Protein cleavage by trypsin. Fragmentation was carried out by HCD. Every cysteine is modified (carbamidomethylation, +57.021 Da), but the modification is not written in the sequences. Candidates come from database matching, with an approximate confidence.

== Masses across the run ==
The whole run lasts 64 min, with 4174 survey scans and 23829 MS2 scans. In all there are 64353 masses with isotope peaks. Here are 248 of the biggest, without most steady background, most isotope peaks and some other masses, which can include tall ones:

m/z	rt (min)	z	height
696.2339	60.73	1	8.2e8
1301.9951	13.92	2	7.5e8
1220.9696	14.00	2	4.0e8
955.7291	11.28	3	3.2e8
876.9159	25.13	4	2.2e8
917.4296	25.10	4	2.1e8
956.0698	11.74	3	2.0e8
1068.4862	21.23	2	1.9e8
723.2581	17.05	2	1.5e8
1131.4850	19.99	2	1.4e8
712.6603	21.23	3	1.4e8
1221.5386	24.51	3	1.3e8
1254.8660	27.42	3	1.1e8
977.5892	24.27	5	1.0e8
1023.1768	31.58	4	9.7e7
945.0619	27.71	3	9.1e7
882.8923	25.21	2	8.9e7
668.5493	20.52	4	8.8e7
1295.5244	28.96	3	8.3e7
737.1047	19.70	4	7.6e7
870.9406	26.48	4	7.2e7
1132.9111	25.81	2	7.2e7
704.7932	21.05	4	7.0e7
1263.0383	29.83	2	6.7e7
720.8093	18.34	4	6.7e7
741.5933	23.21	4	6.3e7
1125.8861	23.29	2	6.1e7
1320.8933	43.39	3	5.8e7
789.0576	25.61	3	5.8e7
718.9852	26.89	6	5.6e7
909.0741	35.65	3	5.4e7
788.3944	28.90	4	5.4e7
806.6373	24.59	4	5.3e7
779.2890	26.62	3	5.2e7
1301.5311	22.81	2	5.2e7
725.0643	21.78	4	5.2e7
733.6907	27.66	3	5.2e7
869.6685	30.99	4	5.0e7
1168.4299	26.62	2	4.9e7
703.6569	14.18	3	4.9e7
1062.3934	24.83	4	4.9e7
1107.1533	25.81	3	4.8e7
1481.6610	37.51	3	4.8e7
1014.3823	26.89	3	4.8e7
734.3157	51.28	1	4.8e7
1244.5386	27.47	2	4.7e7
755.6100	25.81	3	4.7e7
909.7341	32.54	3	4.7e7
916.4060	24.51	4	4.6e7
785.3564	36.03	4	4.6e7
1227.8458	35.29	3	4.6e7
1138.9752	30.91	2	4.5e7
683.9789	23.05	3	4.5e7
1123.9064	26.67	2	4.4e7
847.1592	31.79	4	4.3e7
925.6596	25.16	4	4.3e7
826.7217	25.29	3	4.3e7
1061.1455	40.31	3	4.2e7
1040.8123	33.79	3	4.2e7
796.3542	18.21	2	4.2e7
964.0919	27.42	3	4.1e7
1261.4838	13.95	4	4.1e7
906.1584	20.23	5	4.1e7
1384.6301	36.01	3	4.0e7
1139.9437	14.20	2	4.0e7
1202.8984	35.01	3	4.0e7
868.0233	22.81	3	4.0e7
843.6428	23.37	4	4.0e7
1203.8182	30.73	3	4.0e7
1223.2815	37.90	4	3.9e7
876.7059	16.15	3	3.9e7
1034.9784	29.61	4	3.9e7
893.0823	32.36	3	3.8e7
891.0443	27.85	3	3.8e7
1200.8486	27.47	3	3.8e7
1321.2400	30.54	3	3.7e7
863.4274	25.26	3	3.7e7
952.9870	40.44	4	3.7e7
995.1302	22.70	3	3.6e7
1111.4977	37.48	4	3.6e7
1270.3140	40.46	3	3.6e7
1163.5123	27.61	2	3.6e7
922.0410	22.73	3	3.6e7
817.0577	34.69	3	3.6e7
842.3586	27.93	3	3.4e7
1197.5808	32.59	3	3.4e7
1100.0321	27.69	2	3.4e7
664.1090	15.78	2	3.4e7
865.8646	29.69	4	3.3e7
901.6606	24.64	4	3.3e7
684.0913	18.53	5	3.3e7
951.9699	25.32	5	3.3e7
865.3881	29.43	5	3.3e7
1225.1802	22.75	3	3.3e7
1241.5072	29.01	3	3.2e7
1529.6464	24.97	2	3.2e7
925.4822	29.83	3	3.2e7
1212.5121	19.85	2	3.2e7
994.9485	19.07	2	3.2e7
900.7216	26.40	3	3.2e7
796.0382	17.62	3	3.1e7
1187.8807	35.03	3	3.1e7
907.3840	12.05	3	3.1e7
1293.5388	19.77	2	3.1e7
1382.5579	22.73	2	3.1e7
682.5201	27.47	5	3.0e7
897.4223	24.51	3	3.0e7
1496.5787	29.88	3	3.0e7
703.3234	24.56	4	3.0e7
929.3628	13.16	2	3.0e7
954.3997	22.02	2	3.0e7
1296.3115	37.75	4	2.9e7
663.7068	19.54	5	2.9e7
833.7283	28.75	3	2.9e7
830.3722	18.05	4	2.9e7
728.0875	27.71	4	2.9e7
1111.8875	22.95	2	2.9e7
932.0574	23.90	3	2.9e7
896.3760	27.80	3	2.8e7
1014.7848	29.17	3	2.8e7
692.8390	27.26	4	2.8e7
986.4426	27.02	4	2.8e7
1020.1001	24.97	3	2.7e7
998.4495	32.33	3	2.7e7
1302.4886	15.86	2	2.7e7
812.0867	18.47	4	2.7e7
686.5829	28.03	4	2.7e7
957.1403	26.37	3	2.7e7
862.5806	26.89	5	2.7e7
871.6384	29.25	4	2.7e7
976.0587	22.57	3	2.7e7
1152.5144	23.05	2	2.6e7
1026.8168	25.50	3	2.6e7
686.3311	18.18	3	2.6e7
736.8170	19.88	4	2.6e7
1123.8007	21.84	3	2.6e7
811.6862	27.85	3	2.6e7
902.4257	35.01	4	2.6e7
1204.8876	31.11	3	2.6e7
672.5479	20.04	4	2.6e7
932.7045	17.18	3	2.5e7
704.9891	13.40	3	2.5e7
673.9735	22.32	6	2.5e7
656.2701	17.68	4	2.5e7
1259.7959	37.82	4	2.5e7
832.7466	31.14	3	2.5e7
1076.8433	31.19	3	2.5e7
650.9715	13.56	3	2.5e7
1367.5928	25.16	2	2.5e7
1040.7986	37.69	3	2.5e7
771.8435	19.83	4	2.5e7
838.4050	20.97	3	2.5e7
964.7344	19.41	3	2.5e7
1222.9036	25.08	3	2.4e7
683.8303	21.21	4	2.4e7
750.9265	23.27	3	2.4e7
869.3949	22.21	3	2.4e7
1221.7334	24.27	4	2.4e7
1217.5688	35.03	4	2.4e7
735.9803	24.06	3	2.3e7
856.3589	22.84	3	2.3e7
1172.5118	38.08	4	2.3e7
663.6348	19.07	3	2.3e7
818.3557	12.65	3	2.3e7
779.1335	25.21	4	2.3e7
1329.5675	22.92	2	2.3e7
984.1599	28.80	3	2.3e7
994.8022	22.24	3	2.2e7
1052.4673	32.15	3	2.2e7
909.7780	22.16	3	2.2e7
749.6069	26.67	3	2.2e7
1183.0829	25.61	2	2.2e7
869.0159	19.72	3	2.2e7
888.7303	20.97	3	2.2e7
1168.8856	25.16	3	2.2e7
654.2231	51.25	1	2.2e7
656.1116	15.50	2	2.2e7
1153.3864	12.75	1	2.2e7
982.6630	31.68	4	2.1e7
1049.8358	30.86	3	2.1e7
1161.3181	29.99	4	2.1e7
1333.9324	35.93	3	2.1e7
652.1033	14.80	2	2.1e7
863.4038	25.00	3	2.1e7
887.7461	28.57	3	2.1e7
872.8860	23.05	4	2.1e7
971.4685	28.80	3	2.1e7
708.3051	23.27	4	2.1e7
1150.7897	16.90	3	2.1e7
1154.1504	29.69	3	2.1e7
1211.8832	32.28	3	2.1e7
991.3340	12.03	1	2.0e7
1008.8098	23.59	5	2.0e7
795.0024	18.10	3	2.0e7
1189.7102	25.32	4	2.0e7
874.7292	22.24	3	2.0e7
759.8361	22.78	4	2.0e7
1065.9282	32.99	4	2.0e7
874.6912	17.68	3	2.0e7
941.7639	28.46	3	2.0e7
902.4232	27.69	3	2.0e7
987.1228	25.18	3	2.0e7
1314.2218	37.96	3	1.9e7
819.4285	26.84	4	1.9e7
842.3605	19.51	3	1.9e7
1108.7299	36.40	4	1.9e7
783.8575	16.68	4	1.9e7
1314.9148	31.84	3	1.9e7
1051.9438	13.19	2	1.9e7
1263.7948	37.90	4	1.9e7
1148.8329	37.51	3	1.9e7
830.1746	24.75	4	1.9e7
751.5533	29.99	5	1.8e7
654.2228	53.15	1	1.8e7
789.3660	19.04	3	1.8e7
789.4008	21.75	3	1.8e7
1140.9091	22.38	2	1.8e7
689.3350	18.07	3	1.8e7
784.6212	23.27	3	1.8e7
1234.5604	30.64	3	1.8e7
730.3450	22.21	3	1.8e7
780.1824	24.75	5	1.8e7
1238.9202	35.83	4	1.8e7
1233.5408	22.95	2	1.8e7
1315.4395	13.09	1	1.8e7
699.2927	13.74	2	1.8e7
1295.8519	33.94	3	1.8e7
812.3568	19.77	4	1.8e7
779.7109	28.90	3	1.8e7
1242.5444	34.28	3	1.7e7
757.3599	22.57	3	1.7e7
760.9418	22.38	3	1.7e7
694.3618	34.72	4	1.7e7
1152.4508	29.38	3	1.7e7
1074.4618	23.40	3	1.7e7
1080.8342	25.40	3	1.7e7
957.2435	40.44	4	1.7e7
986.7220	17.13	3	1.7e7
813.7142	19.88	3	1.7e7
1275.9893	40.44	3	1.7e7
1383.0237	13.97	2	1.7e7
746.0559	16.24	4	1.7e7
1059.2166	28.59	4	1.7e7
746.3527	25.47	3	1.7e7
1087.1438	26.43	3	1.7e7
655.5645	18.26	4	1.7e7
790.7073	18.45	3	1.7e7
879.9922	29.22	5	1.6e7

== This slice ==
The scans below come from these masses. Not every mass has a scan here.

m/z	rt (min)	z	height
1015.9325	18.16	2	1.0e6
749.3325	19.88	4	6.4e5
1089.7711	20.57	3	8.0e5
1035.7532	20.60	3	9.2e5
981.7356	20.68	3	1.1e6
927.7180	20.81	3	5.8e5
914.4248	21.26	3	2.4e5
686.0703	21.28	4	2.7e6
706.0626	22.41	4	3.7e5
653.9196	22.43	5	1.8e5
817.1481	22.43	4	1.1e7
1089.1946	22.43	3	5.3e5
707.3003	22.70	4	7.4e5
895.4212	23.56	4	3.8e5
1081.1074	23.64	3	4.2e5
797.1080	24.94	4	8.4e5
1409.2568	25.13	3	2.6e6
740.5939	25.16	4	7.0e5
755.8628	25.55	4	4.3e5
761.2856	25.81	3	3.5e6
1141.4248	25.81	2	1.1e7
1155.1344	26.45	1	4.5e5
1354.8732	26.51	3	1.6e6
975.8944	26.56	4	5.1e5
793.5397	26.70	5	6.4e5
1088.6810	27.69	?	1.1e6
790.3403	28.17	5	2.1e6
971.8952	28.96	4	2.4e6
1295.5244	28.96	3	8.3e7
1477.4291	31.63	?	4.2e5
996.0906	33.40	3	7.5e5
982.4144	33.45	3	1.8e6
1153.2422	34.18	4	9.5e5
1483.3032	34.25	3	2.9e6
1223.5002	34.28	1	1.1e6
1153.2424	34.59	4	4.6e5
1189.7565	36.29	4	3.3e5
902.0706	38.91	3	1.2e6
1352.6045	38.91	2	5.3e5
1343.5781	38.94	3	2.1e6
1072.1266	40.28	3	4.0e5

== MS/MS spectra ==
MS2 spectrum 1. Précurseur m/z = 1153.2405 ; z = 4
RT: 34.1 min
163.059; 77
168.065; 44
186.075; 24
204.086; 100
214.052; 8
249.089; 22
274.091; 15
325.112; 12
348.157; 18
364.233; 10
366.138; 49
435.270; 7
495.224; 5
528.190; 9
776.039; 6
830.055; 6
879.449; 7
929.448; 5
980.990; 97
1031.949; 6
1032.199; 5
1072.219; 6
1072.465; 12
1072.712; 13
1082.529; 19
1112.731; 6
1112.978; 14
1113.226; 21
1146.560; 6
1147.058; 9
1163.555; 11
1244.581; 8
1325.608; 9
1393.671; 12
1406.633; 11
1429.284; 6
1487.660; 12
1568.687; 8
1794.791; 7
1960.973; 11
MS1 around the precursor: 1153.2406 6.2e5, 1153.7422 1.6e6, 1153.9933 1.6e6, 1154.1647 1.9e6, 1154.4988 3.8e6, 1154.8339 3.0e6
Ion assignments: none
Sequences that fit: unassigned

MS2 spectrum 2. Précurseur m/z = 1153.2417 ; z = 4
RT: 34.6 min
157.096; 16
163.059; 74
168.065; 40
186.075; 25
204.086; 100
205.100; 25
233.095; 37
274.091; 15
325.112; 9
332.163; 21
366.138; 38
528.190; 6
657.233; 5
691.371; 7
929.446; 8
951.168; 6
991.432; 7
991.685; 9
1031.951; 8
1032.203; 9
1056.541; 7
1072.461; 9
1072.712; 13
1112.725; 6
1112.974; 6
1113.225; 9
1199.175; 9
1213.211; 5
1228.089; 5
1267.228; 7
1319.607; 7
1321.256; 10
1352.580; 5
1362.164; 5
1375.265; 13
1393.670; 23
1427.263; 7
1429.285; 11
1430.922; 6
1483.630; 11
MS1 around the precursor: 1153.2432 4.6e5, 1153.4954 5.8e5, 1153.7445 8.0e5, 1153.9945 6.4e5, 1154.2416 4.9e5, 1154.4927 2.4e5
Ion assignments: none
Sequences that fit: no confident match

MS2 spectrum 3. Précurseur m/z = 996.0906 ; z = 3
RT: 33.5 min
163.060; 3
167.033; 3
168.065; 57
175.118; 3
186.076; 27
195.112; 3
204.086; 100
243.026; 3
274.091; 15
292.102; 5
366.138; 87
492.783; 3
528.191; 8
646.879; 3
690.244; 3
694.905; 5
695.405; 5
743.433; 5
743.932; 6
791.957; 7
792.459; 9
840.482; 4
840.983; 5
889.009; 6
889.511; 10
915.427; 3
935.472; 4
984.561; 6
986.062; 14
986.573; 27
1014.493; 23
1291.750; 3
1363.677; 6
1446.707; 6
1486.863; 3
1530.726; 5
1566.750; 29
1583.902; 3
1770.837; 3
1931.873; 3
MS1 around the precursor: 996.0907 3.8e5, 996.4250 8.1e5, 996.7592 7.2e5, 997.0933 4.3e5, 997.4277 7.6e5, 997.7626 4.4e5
Ion assignments: 175.12 -> y(1) +R | 935.47 -> y(7) | 168.07 -> ox HexNAc-2H2O | 186.08 -> ox HexNAc-H2O | 204.09 -> ox HexNAc | 366.14 -> ox HexHexNAc | 528.19 -> ox Hex2HexNAc | 1363.68 -> Y0 | 1566.75 -> Y1 | 1931.87 -> Y3
Sequences that fit:
1. NNTVWEFANIR, glycosylated (about 1623 Da of glycan, composition uncertain): 0.90

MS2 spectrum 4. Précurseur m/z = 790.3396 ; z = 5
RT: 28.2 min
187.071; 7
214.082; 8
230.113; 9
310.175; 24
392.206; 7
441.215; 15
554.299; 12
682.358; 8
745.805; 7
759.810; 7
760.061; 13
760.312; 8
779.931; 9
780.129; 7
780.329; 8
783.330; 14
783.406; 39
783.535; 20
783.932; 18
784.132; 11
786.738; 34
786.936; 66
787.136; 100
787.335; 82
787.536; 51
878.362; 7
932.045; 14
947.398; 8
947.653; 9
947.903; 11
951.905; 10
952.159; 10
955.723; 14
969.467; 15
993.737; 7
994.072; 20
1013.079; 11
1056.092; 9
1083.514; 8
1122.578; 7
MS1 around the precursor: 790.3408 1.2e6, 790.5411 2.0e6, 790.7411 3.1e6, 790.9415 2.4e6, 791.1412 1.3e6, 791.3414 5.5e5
Ion assignments: 310.18 -> y(2) +YK | 441.22 -> y(3) +M | 554.30 -> y(4) +L | 682.36 -> y(5) +Q | 783.41 -> y(6) +T | 392.21 -> y(6)^2 | 969.47 -> y(8) +GE | 1083.51 -> y(9) +N | 932.05 -> b(24)^3 | 955.72 -> b(25)^3 +A | 993.74 -> b(26)^3 +N | 214.08 -> b(3)-18 | 786.74 -> precursor-18^5 | 786.94 -> precursor-17^5 | 787.14 -> precursor-17^5 isotope | 787.34 -> precursor-17^5 2nd isotope | 787.54 -> precursor-17^5 3rd isotope | 994.07 -> b(26)^3 isotope
Sequences that fit:
1. GSSSCNVRPACTDKDYFYTHTACDANGETQLMYK: 0.60

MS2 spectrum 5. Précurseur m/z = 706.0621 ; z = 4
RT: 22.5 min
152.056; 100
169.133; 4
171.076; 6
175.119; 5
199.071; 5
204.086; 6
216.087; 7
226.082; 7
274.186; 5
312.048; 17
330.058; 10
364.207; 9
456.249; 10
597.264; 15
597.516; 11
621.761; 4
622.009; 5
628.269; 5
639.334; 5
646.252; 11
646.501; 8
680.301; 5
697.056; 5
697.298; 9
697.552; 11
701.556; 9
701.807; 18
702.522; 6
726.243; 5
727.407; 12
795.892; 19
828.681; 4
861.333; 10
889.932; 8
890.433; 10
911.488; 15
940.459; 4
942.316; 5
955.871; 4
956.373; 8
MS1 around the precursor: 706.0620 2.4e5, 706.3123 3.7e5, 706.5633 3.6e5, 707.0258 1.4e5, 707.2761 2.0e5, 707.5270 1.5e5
Ion assignments: 175.12 -> y(1) +R | 274.19 -> y(2) +V | 727.41 -> y(6) | 364.21 -> y(6)^2 | 911.49 -> y(8) +PS | 456.25 -> y(8)^2 | 639.33 -> y(12)^2 | 795.89 -> y(15)^2 +PSE | 889.93 -> y(17)^2 +ST | 940.46 -> y(18)^2 +T | 726.24 -> b(6) | 942.32 -> b(8) +SE | 955.87 -> b(18)^2 | 628.27 -> b(6)-98 | 701.56 -> precursor-18^4 | 701.81 -> precursor-17^4 | 890.43 -> y(17)^2 isotope | 956.37 -> b(18)^2 isotope
Sequences that fit:
1. S(+79.97)RDESASETSTPSEHSAAPSPQVEVR: 0.45
2. SRDES(+79.97)ASETSTPSEHSAAPSPQVEVR: 0.35
The doubt is over which residue is modified.

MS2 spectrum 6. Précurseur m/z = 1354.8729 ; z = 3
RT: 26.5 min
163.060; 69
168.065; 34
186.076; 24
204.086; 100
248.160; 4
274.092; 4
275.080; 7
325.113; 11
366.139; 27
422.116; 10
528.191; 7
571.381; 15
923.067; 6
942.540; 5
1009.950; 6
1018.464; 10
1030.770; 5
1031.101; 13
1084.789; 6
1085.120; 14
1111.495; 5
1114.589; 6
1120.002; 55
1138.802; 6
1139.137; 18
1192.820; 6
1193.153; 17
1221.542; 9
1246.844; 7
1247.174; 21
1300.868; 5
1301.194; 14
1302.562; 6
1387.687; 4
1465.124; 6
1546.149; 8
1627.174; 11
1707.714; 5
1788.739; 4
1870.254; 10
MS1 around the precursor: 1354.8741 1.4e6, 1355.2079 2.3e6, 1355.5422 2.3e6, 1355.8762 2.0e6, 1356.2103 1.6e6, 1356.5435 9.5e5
Ion assignments: 248.16 -> y(2) +TK | 571.38 -> y(5) +PLI | 942.54 -> y(8) +SFH | 1114.59 -> y(10) +GD | 1387.69 -> y(13) +GTD | 275.08 -> b(2) +CN | 422.12 -> b(3) +M(+15.99) | 168.07 -> ox HexNAc-2H2O | 186.08 -> ox HexNAc-H2O | 204.09 -> ox HexNAc | 366.14 -> ox HexHexNAc | 528.19 -> ox Hex2HexNAc | 1018.46 -> Y0^2 | 1120.00 -> Y1^2 | 1221.54 -> Y2^2 | 1302.56 -> Y3^2
Sequences that fit:
1. CNM(+15.99)INGTDGDSFHPLITK plus an N-glycan near 2027 Da; its composition is open: 0.90

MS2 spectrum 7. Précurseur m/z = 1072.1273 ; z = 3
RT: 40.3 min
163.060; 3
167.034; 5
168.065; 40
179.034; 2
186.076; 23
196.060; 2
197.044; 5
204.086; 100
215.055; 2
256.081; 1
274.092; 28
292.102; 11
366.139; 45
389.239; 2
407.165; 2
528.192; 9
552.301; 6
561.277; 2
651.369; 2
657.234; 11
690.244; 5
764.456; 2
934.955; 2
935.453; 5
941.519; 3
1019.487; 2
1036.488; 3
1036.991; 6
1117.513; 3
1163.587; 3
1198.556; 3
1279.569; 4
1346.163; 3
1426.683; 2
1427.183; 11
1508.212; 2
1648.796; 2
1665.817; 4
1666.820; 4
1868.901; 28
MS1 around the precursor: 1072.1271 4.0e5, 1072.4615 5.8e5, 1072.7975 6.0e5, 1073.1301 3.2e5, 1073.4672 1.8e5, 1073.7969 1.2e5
Ion assignments: 389.24 -> y(3) +LEK | 552.30 -> y(4) +Y | 651.37 -> y(5) +V | 764.46 -> y(6) +L | 168.07 -> ox HexNAc-2H2O | 186.08 -> ox HexNAc-H2O | 204.09 -> ox HexNAc | 274.09 -> ox NeuAc-H2O | 292.10 -> ox NeuAc | 366.14 -> ox HexHexNAc | 528.19 -> ox Hex2HexNAc | 657.23 -> ox HexHexNAcNeuAc | 934.96 -> Y1^2 | 1036.49 -> Y2^2 | 1117.51 -> Y3^2 | 1198.56 -> Y4^2 | 1279.57 -> Y5^2 | 1665.82 -> Y0 | 1868.90 -> Y1 | 935.45 -> Y1^2 isotope | 1036.99 -> Y2^2 isotope | 1666.82 -> Y0 isotope
Sequences that fit:
1. DN(+1548.54)ATEEEILVYLEK: 0.90

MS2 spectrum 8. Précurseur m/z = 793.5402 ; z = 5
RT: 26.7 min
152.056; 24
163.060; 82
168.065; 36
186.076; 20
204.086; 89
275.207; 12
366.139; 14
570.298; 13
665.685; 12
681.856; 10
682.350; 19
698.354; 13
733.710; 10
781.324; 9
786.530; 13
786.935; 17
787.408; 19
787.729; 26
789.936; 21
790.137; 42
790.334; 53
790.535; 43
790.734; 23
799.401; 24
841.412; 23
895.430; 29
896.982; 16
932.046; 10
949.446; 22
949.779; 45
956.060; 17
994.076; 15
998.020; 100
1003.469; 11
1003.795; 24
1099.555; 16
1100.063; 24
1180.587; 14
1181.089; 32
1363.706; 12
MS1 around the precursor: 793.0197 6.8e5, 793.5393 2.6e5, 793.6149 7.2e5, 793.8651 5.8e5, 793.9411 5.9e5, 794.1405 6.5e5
Ion assignments: 570.30 -> y(4) | 698.35 -> y(5) +Q | 799.40 -> y(6) +T | 932.05 -> b(24)^3 | 789.94 -> precursor-18^5 | 790.14 -> precursor-17^5 | 790.33 -> precursor-17^5 isotope | 790.54 -> precursor-17^5 2nd isotope | 790.73 -> precursor-17^5 3rd isotope
Sequences that fit:
1. GSSSCNVRPACTDKDYFYTHTACDANGETQLM(+15.99)YK: 0.60

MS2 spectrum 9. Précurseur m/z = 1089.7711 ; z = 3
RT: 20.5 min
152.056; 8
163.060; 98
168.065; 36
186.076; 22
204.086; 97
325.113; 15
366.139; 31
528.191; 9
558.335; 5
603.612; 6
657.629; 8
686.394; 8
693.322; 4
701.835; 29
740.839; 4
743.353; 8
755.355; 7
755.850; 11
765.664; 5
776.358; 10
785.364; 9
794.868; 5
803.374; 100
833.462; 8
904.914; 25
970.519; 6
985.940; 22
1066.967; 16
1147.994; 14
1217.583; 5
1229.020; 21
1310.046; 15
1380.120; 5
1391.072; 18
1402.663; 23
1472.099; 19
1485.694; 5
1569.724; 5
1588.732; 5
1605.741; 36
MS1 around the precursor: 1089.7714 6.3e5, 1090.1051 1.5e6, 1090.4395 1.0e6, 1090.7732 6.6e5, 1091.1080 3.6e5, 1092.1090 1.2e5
Ion assignments: 558.34 -> y(5) | 686.39 -> y(6) +Q | 833.46 -> y(7) +F | 970.52 -> y(8) +H | 1217.58 -> y(10) +SC | 168.07 -> ox HexNAc-2H2O | 186.08 -> ox HexNAc-H2O | 204.09 -> ox HexNAc | 366.14 -> ox HexHexNAc | 528.19 -> ox Hex2HexNAc | 603.61 -> Y2^3 | 657.63 -> Y3^3 | 701.84 -> Y0^2 | 765.66 -> Y5^3 | 803.37 -> Y1^2 | 904.91 -> Y2^2 | 985.94 -> Y3^2 | 1066.97 -> Y4^2 | 1147.99 -> Y5^2 | 1402.66 -> Y0 | 1605.74 -> Y1
Sequences that fit:
1. NASCHFQGVINR plus an N-glycan near 1865 Da; its composition is open: 0.90

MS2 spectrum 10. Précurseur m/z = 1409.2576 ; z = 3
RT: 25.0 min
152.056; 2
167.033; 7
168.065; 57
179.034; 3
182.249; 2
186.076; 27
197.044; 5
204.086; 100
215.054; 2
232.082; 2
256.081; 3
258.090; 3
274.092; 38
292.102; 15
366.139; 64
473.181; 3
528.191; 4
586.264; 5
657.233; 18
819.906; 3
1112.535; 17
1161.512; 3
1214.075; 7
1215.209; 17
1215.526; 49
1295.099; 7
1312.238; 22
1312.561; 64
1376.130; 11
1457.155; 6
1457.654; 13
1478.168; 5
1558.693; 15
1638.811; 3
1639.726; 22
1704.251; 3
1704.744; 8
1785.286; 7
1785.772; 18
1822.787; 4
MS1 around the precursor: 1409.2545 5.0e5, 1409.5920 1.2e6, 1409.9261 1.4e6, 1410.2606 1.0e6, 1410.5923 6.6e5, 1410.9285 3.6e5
Ion assignments: none
Sequences that fit: no peptide assigned

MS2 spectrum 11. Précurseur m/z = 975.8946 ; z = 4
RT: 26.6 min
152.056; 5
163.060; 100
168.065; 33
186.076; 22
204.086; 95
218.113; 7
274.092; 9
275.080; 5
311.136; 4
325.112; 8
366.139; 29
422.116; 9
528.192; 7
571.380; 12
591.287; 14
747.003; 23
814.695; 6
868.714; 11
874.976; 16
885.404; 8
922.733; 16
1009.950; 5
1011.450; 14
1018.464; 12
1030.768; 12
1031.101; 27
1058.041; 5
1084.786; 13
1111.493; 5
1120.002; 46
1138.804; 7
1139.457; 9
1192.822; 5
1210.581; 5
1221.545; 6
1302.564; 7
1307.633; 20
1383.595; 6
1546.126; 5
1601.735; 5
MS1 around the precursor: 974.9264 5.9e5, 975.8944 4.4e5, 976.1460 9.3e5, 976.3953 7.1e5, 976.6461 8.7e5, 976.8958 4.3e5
Ion assignments: none
Sequences that fit: no confident match

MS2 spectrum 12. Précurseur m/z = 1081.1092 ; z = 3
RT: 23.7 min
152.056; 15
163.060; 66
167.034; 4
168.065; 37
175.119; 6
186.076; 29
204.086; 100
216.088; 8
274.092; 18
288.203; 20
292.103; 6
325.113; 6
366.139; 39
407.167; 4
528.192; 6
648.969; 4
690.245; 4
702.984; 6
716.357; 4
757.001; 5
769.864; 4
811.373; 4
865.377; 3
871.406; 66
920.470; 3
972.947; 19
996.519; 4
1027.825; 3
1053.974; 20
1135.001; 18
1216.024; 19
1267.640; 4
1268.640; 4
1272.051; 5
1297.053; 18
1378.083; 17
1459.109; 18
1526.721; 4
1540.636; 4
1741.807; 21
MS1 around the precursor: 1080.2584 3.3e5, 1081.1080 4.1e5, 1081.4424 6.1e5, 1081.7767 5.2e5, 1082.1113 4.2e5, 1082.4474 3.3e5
Ion assignments: none
Sequences that fit: no reliable match

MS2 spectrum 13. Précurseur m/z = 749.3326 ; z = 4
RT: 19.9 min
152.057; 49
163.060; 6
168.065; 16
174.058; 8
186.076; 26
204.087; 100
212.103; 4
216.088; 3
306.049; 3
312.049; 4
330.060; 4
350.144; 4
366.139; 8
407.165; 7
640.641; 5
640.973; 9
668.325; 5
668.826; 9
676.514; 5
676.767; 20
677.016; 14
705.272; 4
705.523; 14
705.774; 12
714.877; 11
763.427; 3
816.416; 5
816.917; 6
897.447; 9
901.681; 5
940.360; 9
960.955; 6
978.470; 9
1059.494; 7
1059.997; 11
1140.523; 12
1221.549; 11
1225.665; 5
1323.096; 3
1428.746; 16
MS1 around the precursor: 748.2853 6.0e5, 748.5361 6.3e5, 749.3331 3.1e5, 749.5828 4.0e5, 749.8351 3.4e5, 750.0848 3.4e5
Ion assignments: none
Sequences that fit: unknown

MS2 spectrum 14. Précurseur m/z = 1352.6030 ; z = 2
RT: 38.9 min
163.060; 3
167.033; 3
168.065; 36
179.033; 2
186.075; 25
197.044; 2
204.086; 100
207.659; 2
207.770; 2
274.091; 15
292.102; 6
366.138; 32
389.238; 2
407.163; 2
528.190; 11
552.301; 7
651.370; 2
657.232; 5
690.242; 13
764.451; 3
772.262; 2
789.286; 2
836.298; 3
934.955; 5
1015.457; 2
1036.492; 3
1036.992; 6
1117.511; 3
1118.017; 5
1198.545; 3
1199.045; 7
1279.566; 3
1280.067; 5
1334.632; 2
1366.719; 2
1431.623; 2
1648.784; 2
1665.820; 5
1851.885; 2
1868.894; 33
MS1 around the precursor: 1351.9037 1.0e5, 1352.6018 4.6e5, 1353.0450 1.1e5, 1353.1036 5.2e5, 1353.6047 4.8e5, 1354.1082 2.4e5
Ion assignments: 389.24 -> y(3) +LEK | 552.30 -> y(4) +Y | 651.37 -> y(5) +V | 764.45 -> y(6) +L | 789.29 -> b(7) | 1015.46 -> b(9) +IL | 772.26 -> b(7)-17 | 168.07 -> ox HexNAc-2H2O | 186.08 -> ox HexNAc-H2O | 204.09 -> ox HexNAc | 366.14 -> ox HexHexNAc | 528.19 -> ox Hex2HexNAc | 934.96 -> Y1^2 | 1036.49 -> Y2^2 | 1117.51 -> Y3^2 | 1198.55 -> Y4^2 | 1279.57 -> Y5^2 | 1665.82 -> Y0 | 1868.89 -> Y1 | 1036.99 -> Y2^2 isotope | 1118.02 -> Y3^2 isotope | 1199.05 -> Y4^2 isotope | 1280.07 -> Y5^2 isotope
Sequences that fit:
1. DNATEEEILVYLEK carrying about 1038 Da of N-glycan of unsettled composition: 0.90

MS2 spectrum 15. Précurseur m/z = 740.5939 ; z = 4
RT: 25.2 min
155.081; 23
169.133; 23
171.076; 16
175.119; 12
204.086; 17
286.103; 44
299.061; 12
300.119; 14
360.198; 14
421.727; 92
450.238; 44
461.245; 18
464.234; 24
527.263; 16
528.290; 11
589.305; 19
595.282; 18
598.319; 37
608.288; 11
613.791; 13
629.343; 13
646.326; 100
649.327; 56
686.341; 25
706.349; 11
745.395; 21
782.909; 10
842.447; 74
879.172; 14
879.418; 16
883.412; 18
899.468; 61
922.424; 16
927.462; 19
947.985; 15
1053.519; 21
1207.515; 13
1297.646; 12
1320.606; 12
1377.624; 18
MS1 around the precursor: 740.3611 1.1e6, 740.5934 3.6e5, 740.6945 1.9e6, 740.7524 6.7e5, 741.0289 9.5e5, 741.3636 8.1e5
Ion assignments: 175.12 -> y(1) +R | 528.29 -> y(6) | 629.34 -> y(7) +T | 927.46 -> y(10) +P(+15.99)GQ | 464.23 -> y(10)^2 | 613.79 -> y(13)^2 +P(+15.99)GE | 883.41 -> y(19)^2 | 155.08 -> b(2) +GP | 595.28 -> b(8)
Sequences that fit:
1. GPP(+15.99)GAAGAP(+15.99)GPQGFQGPAGEP(+15.99)GEP(+15.99)GQTGPAGAR: 0.30

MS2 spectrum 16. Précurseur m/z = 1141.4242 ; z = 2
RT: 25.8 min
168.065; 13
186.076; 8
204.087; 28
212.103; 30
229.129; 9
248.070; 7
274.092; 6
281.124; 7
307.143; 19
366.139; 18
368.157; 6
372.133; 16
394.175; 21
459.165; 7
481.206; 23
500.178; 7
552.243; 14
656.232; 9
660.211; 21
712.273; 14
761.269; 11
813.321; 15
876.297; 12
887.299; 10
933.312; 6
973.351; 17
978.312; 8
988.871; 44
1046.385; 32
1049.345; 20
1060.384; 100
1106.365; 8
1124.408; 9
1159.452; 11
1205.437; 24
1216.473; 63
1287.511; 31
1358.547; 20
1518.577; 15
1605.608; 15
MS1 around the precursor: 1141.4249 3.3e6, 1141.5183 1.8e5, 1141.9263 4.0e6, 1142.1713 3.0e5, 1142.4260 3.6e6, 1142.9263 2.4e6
Ion assignments: 307.14 -> y(2) +CK
Sequences that fit:
1. DPN(+0.98)CSCAAGGSYACAGSCKCK: 0.30
2. DPNCSCAAGGSYACAGSCKCK with an M+1 precursor: 0.30
Deamidation and a 13C precursor both add about 1 Da.

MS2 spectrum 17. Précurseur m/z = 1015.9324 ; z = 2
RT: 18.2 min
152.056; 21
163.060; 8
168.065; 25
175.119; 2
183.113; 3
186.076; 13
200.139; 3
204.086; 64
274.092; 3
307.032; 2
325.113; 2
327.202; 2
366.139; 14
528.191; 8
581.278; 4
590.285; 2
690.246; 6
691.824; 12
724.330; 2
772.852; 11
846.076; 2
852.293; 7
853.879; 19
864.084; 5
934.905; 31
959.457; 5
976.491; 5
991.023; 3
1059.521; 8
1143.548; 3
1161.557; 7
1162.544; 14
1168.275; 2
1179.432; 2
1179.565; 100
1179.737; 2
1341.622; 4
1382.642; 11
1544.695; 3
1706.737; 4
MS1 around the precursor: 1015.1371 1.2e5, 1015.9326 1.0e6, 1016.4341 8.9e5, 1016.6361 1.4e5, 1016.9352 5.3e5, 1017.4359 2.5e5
Ion assignments: 175.12 -> y(1) +R | 327.20 -> b(3) +QVV | 200.14 -> a(2) | 168.07 -> ox HexNAc-2H2O | 186.08 -> ox HexNAc-H2O | 204.09 -> ox HexNAc | 366.14 -> ox HexHexNAc | 528.19 -> ox Hex2HexNAc | 772.85 -> Y2+Fuc^2 | 1341.62 -> Y1+Fuc | 1544.70 -> Y2+Fuc
Sequences that fit:
1. QVVEN(+1038.38)M(+15.99)TR: 0.90

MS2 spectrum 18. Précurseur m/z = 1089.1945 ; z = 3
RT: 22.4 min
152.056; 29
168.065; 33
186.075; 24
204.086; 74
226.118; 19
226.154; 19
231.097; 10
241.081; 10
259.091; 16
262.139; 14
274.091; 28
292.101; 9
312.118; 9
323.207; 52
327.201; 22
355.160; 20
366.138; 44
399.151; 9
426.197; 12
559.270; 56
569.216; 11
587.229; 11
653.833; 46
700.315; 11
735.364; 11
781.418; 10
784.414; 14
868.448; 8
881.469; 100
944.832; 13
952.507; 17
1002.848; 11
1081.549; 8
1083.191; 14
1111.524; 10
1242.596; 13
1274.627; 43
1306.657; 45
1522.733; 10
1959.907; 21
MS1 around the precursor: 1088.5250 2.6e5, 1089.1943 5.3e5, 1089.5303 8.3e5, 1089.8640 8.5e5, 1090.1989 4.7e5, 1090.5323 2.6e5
Ion assignments: 262.14 -> y(2) +DK | 559.27 -> y(5) +PAE | 784.41 -> y(7) +PK | 881.47 -> y(8) +P | 952.51 -> y(9) +A | 1081.55 -> y(10) +E | 1306.66 -> y(12) +PQ | 653.83 -> y(12)^2 | 1522.73 -> y(14) +SE | 1111.52 -> y(22)^2 | 1274.63 -> y(25)^2 +PTK | 259.09 -> b(2) +EE | 1959.91 -> b(20) | 241.08 -> b(2)-18 | 312.12 -> b(3)-18 | 399.15 -> b(4)-18 | 587.23 -> b(6)-18 | 700.32 -> b(7)-18 | 231.10 -> a(2) | 1083.19 -> precursor-18^3 | 226.12 -> internal PQ | 226.15 -> internal KP | 323.21 -> internal PPK | 327.20 -> internal PTK | 355.16 -> internal EPQ | 426.20 -> internal PQEA
Sequences that fit:
1. EEASTSLPTKPTQGASSASEPQEAPPKPAEDK: 0.90

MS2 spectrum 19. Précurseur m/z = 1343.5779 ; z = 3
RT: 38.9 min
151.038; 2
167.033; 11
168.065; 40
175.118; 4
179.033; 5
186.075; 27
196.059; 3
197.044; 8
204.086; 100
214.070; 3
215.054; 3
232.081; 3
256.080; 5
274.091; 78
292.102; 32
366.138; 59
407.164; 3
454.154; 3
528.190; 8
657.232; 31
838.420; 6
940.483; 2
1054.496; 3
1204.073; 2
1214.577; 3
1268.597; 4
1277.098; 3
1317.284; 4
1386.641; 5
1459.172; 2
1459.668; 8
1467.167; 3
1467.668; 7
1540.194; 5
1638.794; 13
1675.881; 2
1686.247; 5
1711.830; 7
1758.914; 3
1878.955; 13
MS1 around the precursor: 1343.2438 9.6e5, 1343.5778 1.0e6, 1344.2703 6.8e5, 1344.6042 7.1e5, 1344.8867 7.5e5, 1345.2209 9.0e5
Ion assignments: 175.12 -> y(1) +R | 838.42 -> y(6) | 1054.50 -> y(8) +TD | 168.07 -> ox HexNAc-2H2O | 186.08 -> ox HexNAc-H2O | 204.09 -> ox HexNAc | 274.09 -> ox NeuAc-H2O | 292.10 -> ox NeuAc | 366.14 -> ox HexHexNAc | 528.19 -> ox Hex2HexNAc | 657.23 -> ox HexHexNAcNeuAc | 1675.88 -> Y0 | 1878.96 -> Y1
Sequences that fit:
1. VLPVN(+2350.83)VTDYCQLVR with an M+2 precursor: 0.90

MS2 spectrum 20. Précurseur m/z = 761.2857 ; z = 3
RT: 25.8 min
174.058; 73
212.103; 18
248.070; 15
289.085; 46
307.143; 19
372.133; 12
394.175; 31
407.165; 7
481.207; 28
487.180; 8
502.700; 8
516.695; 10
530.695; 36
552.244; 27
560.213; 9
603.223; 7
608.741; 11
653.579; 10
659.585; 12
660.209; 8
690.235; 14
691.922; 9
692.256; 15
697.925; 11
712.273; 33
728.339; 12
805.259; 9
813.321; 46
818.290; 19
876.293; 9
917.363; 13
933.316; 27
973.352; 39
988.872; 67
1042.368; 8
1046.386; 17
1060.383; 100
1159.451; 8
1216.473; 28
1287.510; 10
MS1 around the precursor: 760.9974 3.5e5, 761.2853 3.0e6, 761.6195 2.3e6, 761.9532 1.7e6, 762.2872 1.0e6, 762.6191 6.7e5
Ion assignments: 307.14 -> y(2) +CK
Sequences that fit:
1. DPN(+0.98)CSCAAGGSYACAGSCKCK: 0.40
2. DPNCSCAAGGSYACAGSCKCK with an M+1 precursor: 0.15
Deamidation and a 13C precursor both add about 1 Da.

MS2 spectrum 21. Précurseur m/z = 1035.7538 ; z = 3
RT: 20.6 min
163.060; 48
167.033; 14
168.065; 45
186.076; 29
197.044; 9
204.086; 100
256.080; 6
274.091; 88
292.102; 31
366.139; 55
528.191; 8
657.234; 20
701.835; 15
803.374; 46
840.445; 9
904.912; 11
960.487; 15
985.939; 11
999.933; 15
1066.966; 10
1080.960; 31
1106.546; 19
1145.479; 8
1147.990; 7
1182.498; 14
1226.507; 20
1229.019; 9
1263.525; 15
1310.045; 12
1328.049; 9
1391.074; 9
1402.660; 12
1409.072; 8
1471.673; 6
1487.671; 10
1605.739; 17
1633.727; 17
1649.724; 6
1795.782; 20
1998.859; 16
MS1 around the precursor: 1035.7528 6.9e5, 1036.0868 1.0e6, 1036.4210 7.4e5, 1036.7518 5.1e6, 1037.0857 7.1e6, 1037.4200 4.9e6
Ion assignments: none
Sequences that fit: not identified

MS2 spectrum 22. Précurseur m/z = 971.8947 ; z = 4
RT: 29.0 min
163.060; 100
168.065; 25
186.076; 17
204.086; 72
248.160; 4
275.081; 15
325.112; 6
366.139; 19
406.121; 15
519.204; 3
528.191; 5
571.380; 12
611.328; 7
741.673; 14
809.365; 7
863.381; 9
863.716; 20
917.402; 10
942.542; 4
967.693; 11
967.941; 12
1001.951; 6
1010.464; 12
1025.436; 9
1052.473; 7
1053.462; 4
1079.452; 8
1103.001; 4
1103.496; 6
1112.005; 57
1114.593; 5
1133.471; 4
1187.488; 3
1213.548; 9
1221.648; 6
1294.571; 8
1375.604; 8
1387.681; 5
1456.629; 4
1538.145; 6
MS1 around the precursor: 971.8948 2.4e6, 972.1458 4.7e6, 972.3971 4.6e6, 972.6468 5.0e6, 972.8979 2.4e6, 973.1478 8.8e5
Ion assignments: 248.16 -> y(2) +TK | 571.38 -> y(5) +PLI | 942.54 -> y(8) +SFH | 1114.59 -> y(10) +GD | 1387.68 -> y(13) +GTD | 275.08 -> b(2) +CN | 406.12 -> b(3) +M | 519.20 -> b(4) +I | 168.07 -> ox HexNAc-2H2O | 186.08 -> ox HexNAc-H2O | 204.09 -> ox HexNAc | 366.14 -> ox HexHexNAc | 528.19 -> ox Hex2HexNAc | 741.67 -> Y1^3 | 809.37 -> Y2^3 | 863.38 -> Y3^3 | 917.40 -> Y4^3 | 1010.46 -> Y0^2 | 1112.01 -> Y1^2 | 1213.55 -> Y2^2 | 1294.57 -> Y3^2 | 1375.60 -> Y4^2 | 1456.63 -> Y5^2 | 863.72 -> Y3^3 isotope
Sequences that fit:
1. CNMIN(+1864.63)GTDGDSFHPLITK: 0.90

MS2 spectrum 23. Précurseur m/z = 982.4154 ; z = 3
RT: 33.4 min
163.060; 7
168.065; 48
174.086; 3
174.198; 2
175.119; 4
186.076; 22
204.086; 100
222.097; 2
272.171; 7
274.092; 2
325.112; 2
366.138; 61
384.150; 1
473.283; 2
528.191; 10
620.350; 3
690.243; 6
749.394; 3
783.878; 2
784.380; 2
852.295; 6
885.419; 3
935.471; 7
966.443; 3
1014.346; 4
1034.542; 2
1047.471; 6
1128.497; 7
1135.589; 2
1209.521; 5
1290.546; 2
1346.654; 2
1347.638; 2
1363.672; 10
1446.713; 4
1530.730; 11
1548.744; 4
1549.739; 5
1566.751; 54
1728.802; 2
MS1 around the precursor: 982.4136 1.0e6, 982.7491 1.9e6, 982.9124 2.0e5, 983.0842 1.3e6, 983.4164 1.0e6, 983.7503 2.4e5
Ion assignments: 175.12 -> y(1) +R | 473.28 -> y(4) +ANI | 620.35 -> y(5) +F | 749.39 -> y(6) +E | 935.47 -> y(7) +W | 1034.54 -> y(8) +V | 1135.59 -> y(9) +T | 168.07 -> ox HexNAc-2H2O | 186.08 -> ox HexNAc-H2O | 204.09 -> ox HexNAc | 366.14 -> ox HexHexNAc | 528.19 -> ox Hex2HexNAc | 783.88 -> Y1^2 | 885.42 -> Y2^2 | 966.44 -> Y3^2 | 1047.47 -> Y4^2 | 1128.50 -> Y5^2 | 1363.67 -> Y0 | 1566.75 -> Y1 | 784.38 -> Y1^2 isotope
Sequences that fit:
1. N(+1581.56)NTVWEFANIR: 0.90

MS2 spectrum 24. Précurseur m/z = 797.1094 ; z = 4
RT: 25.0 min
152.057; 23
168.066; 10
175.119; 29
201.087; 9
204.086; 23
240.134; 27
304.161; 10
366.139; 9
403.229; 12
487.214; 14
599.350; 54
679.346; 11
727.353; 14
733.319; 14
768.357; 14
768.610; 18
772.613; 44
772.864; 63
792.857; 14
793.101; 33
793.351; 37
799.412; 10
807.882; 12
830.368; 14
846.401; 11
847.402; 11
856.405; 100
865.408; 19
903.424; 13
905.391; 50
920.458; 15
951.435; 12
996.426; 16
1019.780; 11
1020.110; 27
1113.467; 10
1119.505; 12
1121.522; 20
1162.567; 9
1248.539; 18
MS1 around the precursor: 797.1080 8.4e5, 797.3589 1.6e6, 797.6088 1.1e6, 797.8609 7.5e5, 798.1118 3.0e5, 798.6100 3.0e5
Ion assignments: 175.12 -> y(1) +R | 304.16 -> y(2) +E | 403.23 -> y(3) +V | 599.35 -> y(5) +PV | 905.39 -> y(16)^2 | 1019.78 -> y(28)^3 | 733.32 -> b(7) | 846.40 -> b(8) +I | 903.42 -> b(9) +G | 1119.51 -> b(11) +SE | 1248.54 -> b(12) +E | 799.41 -> y(7)-98 | 856.41 -> y(16)-98^2 | 920.46 -> y(17)-98^2 | 1121.52 -> y(21)-98^2 | 487.21 -> b(10)-17^2 | 772.61 -> precursor-98^4 | 792.86 -> precursor-17^4 | 201.09 -> internal AE | 772.86 -> precursor-98^4 isotope | 793.10 -> precursor-17^4 isotope | 793.35 -> precursor-17^4 2nd isotope | 847.40 -> b(8) isotope | 1020.11 -> y(28)^3 isotope
Sequences that fit:
1. KAEESMGIGSEEKPGTGRDEAEMS(+79.97)PVVER: 0.90

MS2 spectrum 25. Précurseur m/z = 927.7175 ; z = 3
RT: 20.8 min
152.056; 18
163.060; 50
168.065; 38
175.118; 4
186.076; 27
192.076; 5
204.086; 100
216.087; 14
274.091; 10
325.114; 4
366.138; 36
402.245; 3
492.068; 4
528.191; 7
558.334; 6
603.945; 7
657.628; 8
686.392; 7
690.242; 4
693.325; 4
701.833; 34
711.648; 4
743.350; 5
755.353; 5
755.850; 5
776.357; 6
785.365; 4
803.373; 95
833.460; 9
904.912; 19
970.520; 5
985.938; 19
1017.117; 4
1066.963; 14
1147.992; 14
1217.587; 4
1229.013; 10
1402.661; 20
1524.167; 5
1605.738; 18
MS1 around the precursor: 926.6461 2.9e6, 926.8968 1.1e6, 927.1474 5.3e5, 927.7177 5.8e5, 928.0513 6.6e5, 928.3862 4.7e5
Ion assignments: 175.12 -> y(1) +R | 402.25 -> y(3) +IN | 558.33 -> y(5) +GV | 686.39 -> y(6) +Q | 833.46 -> y(7) +F | 970.52 -> y(8) +H | 1217.59 -> y(10) +SC | 168.07 -> ox HexNAc-2H2O | 186.08 -> ox HexNAc-H2O | 204.09 -> ox HexNAc | 366.14 -> ox HexHexNAc | 528.19 -> ox Hex2HexNAc | 657.63 -> Y3^3 | 701.83 -> Y0^2 | 711.65 -> Y4^3 | 803.37 -> Y1^2 | 904.91 -> Y2^2 | 985.94 -> Y3^2 | 1066.96 -> Y4^2 | 1147.99 -> Y5^2 | 1402.66 -> Y0 | 1605.74 -> Y1
Sequences that fit:
1. NASCHFQGVINR, glycosylated (about 1378 Da of glycan, composition uncertain): 0.90

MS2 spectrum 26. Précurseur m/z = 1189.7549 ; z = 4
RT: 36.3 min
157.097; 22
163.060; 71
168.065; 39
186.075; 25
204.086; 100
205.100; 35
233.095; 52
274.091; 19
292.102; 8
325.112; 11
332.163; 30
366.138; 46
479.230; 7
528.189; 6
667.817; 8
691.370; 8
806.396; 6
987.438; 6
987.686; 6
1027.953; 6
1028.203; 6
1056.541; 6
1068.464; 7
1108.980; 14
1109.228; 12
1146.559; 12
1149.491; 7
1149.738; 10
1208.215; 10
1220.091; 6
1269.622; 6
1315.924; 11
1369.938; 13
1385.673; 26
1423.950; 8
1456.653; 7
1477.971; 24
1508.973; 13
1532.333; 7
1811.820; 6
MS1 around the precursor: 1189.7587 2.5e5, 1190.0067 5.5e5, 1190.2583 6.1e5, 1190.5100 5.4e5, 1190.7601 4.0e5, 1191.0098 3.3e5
Ion assignments: none
Sequences that fit: none found

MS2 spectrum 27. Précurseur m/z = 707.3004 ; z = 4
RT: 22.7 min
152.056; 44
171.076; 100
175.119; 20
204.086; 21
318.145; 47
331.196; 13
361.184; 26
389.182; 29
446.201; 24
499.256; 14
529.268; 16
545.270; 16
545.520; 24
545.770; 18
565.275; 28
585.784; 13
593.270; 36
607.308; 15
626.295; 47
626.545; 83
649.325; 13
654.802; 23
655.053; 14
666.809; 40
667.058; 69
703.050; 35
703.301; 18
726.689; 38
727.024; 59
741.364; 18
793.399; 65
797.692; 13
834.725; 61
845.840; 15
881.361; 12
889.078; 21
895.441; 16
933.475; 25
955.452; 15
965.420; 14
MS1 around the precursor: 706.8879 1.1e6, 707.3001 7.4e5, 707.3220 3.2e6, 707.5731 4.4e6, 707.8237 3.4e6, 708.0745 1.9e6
Ion assignments: 331.20 -> y(3) +SPK | 607.31 -> y(5) +FE | 965.42 -> y(8) +DDQ | 703.05 -> precursor-17^4 | 703.30 -> precursor-17^4 isotope
Sequences that fit:
1. FSHVDSPNSECKGEDATDDQFESPK: 0.60

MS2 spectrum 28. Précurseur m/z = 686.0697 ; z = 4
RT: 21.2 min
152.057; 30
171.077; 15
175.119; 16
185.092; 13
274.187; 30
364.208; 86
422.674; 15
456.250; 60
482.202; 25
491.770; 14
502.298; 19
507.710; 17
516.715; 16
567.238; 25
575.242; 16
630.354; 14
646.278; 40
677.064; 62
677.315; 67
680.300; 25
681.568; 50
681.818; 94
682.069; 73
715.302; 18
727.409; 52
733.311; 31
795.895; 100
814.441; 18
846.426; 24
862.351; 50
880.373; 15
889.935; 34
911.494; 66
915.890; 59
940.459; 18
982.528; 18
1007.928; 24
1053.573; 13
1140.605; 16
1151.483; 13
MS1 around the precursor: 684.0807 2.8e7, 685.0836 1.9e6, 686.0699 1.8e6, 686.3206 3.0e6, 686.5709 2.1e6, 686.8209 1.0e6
Ion assignments: 175.12 -> y(1) +R | 274.19 -> y(2) +V | 502.30 -> y(4) +VE | 630.35 -> y(5) +Q | 727.41 -> y(6) +P | 364.21 -> y(6)^2 | 814.44 -> y(7) +S | 911.49 -> y(8) +P | 456.25 -> y(8)^2 | 982.53 -> y(9) +A | 491.77 -> y(9)^2 | 1053.57 -> y(10) +A | 1140.61 -> y(11) +S | 795.90 -> y(15)^2 | 846.43 -> y(16)^2 +T | 889.94 -> y(17)^2 +S | 940.46 -> y(18)^2 +T | 575.24 -> b(5) | 646.28 -> b(6) +A | 733.31 -> b(7) +S | 862.35 -> b(8) +E | 482.20 -> b(9)^2 +T | 1151.48 -> b(11) +ST | 880.37 -> b(17)^2 | 915.89 -> b(18)^2 +A | 1007.93 -> b(20)^2 +PS | 715.30 -> b(7)-18 | 422.67 -> b(8)-18^2 | 516.72 -> b(10)-18^2 | 567.24 -> b(11)-18^2 | 681.57 -> precursor-18^4 | 681.82 -> precursor-17^4 | 185.09 -> internal PS | 682.07 -> precursor-17^4 isotope
Sequences that fit:
1. SRDESASETSTPSEHSAAPSPQVEVR: 0.99

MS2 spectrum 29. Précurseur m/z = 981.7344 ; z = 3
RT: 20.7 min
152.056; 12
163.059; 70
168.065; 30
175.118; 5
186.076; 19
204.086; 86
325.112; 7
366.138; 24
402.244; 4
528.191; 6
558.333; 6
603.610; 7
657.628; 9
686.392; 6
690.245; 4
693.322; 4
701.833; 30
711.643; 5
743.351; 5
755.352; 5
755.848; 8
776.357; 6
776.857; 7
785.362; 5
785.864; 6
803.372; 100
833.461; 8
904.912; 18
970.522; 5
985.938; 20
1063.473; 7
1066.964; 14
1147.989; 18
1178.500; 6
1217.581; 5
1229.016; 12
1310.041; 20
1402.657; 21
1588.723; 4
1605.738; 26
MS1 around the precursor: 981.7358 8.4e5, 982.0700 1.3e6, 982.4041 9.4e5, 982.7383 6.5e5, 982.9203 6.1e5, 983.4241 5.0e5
Ion assignments: 175.12 -> y(1) +R | 402.24 -> y(3) +IN | 558.33 -> y(5) +GV | 686.39 -> y(6) +Q | 833.46 -> y(7) +F | 970.52 -> y(8) +H | 1217.58 -> y(10) +SC | 168.07 -> ox HexNAc-2H2O | 186.08 -> ox HexNAc-H2O | 204.09 -> ox HexNAc | 366.14 -> ox HexHexNAc | 528.19 -> ox Hex2HexNAc | 603.61 -> Y2^3 | 657.63 -> Y3^3 | 701.83 -> Y0^2 | 711.64 -> Y4^3 | 803.37 -> Y1^2 | 904.91 -> Y2^2 | 985.94 -> Y3^2 | 1066.96 -> Y4^2 | 1147.99 -> Y5^2 | 1402.66 -> Y0 | 1605.74 -> Y1
Sequences that fit:
1. N(+1540.53)ASCHFQGVINR: 0.90

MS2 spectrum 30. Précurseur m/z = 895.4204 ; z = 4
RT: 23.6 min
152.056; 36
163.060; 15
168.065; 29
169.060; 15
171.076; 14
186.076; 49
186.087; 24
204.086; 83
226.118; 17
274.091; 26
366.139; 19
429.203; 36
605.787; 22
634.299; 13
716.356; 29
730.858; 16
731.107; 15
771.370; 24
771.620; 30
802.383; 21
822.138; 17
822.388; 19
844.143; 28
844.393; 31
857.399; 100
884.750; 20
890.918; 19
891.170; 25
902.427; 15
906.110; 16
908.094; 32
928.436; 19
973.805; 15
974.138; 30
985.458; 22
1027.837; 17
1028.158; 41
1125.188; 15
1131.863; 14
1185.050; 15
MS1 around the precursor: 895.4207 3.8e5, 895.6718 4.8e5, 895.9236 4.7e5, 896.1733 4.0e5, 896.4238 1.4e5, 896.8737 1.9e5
Ion assignments: 857.40 -> y(9) | 429.20 -> y(9)^2 | 928.44 -> y(10) +A | 985.46 -> y(11) +G | 605.79 -> y(13)^2 +PQ | 634.30 -> y(14)^2 +G | 1131.86 -> y(36)^3 | 186.09 -> b(2) +GQ | 822.39 -> b(17)^2 | 771.37 -> b(24)^3 | 1185.05 -> b(25)^2 +G | 908.09 -> b(29)^3 | 169.06 -> b(2)-17 | 890.92 -> precursor-18^4 | 891.17 -> precursor-17^4 | 171.08 -> internal P(+15.99)G | 226.12 -> internal PQ
Sequences that fit:
1. GQTGEP(+15.99)GIAGFKGEQGP(+15.99)KGEP(+15.99)GP(+15.99)AGPQGAP(+15.99)GPAGEEGK: 0.30

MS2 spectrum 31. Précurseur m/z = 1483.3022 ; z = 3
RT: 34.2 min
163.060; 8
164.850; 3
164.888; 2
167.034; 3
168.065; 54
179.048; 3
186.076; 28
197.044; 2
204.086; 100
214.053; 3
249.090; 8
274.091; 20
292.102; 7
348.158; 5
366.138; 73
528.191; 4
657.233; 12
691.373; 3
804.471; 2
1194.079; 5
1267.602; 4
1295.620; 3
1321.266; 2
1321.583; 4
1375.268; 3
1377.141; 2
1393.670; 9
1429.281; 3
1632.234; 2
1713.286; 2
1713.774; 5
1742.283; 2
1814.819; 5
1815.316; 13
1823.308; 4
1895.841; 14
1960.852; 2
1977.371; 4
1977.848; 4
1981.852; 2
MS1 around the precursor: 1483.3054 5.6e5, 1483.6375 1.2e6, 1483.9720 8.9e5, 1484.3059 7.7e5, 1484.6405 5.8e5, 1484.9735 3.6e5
Ion assignments: none
Sequences that fit: not identified

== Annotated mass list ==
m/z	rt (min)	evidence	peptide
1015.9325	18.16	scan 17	QVVEN(+1038.38)M(+15.99)TR
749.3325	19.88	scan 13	unlabelled
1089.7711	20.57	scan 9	NASCHFQGVINR carrying about 1865 Da of N-glycan of unsettled composition
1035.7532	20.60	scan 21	unlabelled
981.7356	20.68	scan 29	N(+1540.53)ASCHFQGVINR
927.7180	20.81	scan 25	NASCHFQGVINR, glycosylated (about 1378 Da of glycan, composition uncertain)
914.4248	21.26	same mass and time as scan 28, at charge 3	SRDESASETSTPSEHSAAPSPQVEVR
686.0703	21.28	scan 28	SRDESASETSTPSEHSAAPSPQVEVR
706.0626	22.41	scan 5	S(+79.97)RDESASETSTPSEHSAAPSPQVEVR (site uncertain)
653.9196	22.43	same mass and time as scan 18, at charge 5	EEASTSLPTKPTQGASSASEPQEAPPKPAEDK
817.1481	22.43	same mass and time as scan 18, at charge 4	EEASTSLPTKPTQGASSASEPQEAPPKPAEDK
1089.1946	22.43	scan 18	EEASTSLPTKPTQGASSASEPQEAPPKPAEDK
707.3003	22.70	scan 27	FSHVDSPNSECKGEDATDDQFESPK (uncertain)
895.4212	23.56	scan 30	GQTGEP(+15.99)GIAGFKGEQGP(+15.99)KGEP(+15.99)GP(+15.99)AGPQGAP(+15.99)GPAGEEGK (only a guess)
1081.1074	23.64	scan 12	unlabelled
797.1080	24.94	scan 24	KAEESMGIGSEEKPGTGRDEAEMS(+79.97)PVVER
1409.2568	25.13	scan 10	unlabelled
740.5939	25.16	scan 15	GPP(+15.99)GAAGAP(+15.99)GPQGFQGPAGEP(+15.99)GEP(+15.99)GQTGPAGAR (only a guess)
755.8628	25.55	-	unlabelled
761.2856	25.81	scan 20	DPN(+0.98)CSCAAGGSYACAGSCKCK (only a guess)
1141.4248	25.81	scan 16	DPN(+0.98)CSCAAGGSYACAGSCKCK (only a guess)
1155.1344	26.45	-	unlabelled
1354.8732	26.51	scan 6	CNM(+15.99)INGTDGDSFHPLITK carrying about 2027 Da of N-glycan of unsettled composition
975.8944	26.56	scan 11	unlabelled
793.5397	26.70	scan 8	GSSSCNVRPACTDKDYFYTHTACDANGETQLM(+15.99)YK (uncertain)
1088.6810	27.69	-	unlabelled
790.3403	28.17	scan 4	GSSSCNVRPACTDKDYFYTHTACDANGETQLMYK (uncertain)
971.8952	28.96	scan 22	CNMIN(+1864.63)GTDGDSFHPLITK
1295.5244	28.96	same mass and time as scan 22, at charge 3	CNMIN(+1864.63)GTDGDSFHPLITK
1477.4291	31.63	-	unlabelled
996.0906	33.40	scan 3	NNTVWEFANIR, glycosylated (about 1623 Da of glycan, composition uncertain)
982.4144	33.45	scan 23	N(+1581.56)NTVWEFANIR
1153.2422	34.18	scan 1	unlabelled
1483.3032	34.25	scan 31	unlabelled
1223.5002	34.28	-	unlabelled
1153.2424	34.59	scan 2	unlabelled
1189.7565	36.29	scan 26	unlabelled
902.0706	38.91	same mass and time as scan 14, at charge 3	DNATEEEILVYLEK with an N-glycan of about 1038 Da, composition not settled
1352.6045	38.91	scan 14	DNATEEEILVYLEK plus an N-glycan near 1038 Da; its composition is open
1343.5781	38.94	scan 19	VLPVN(+2350.83)VTDYCQLVR with an M+2 precursor
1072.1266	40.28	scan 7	DN(+1548.54)ATEEEILVYLEK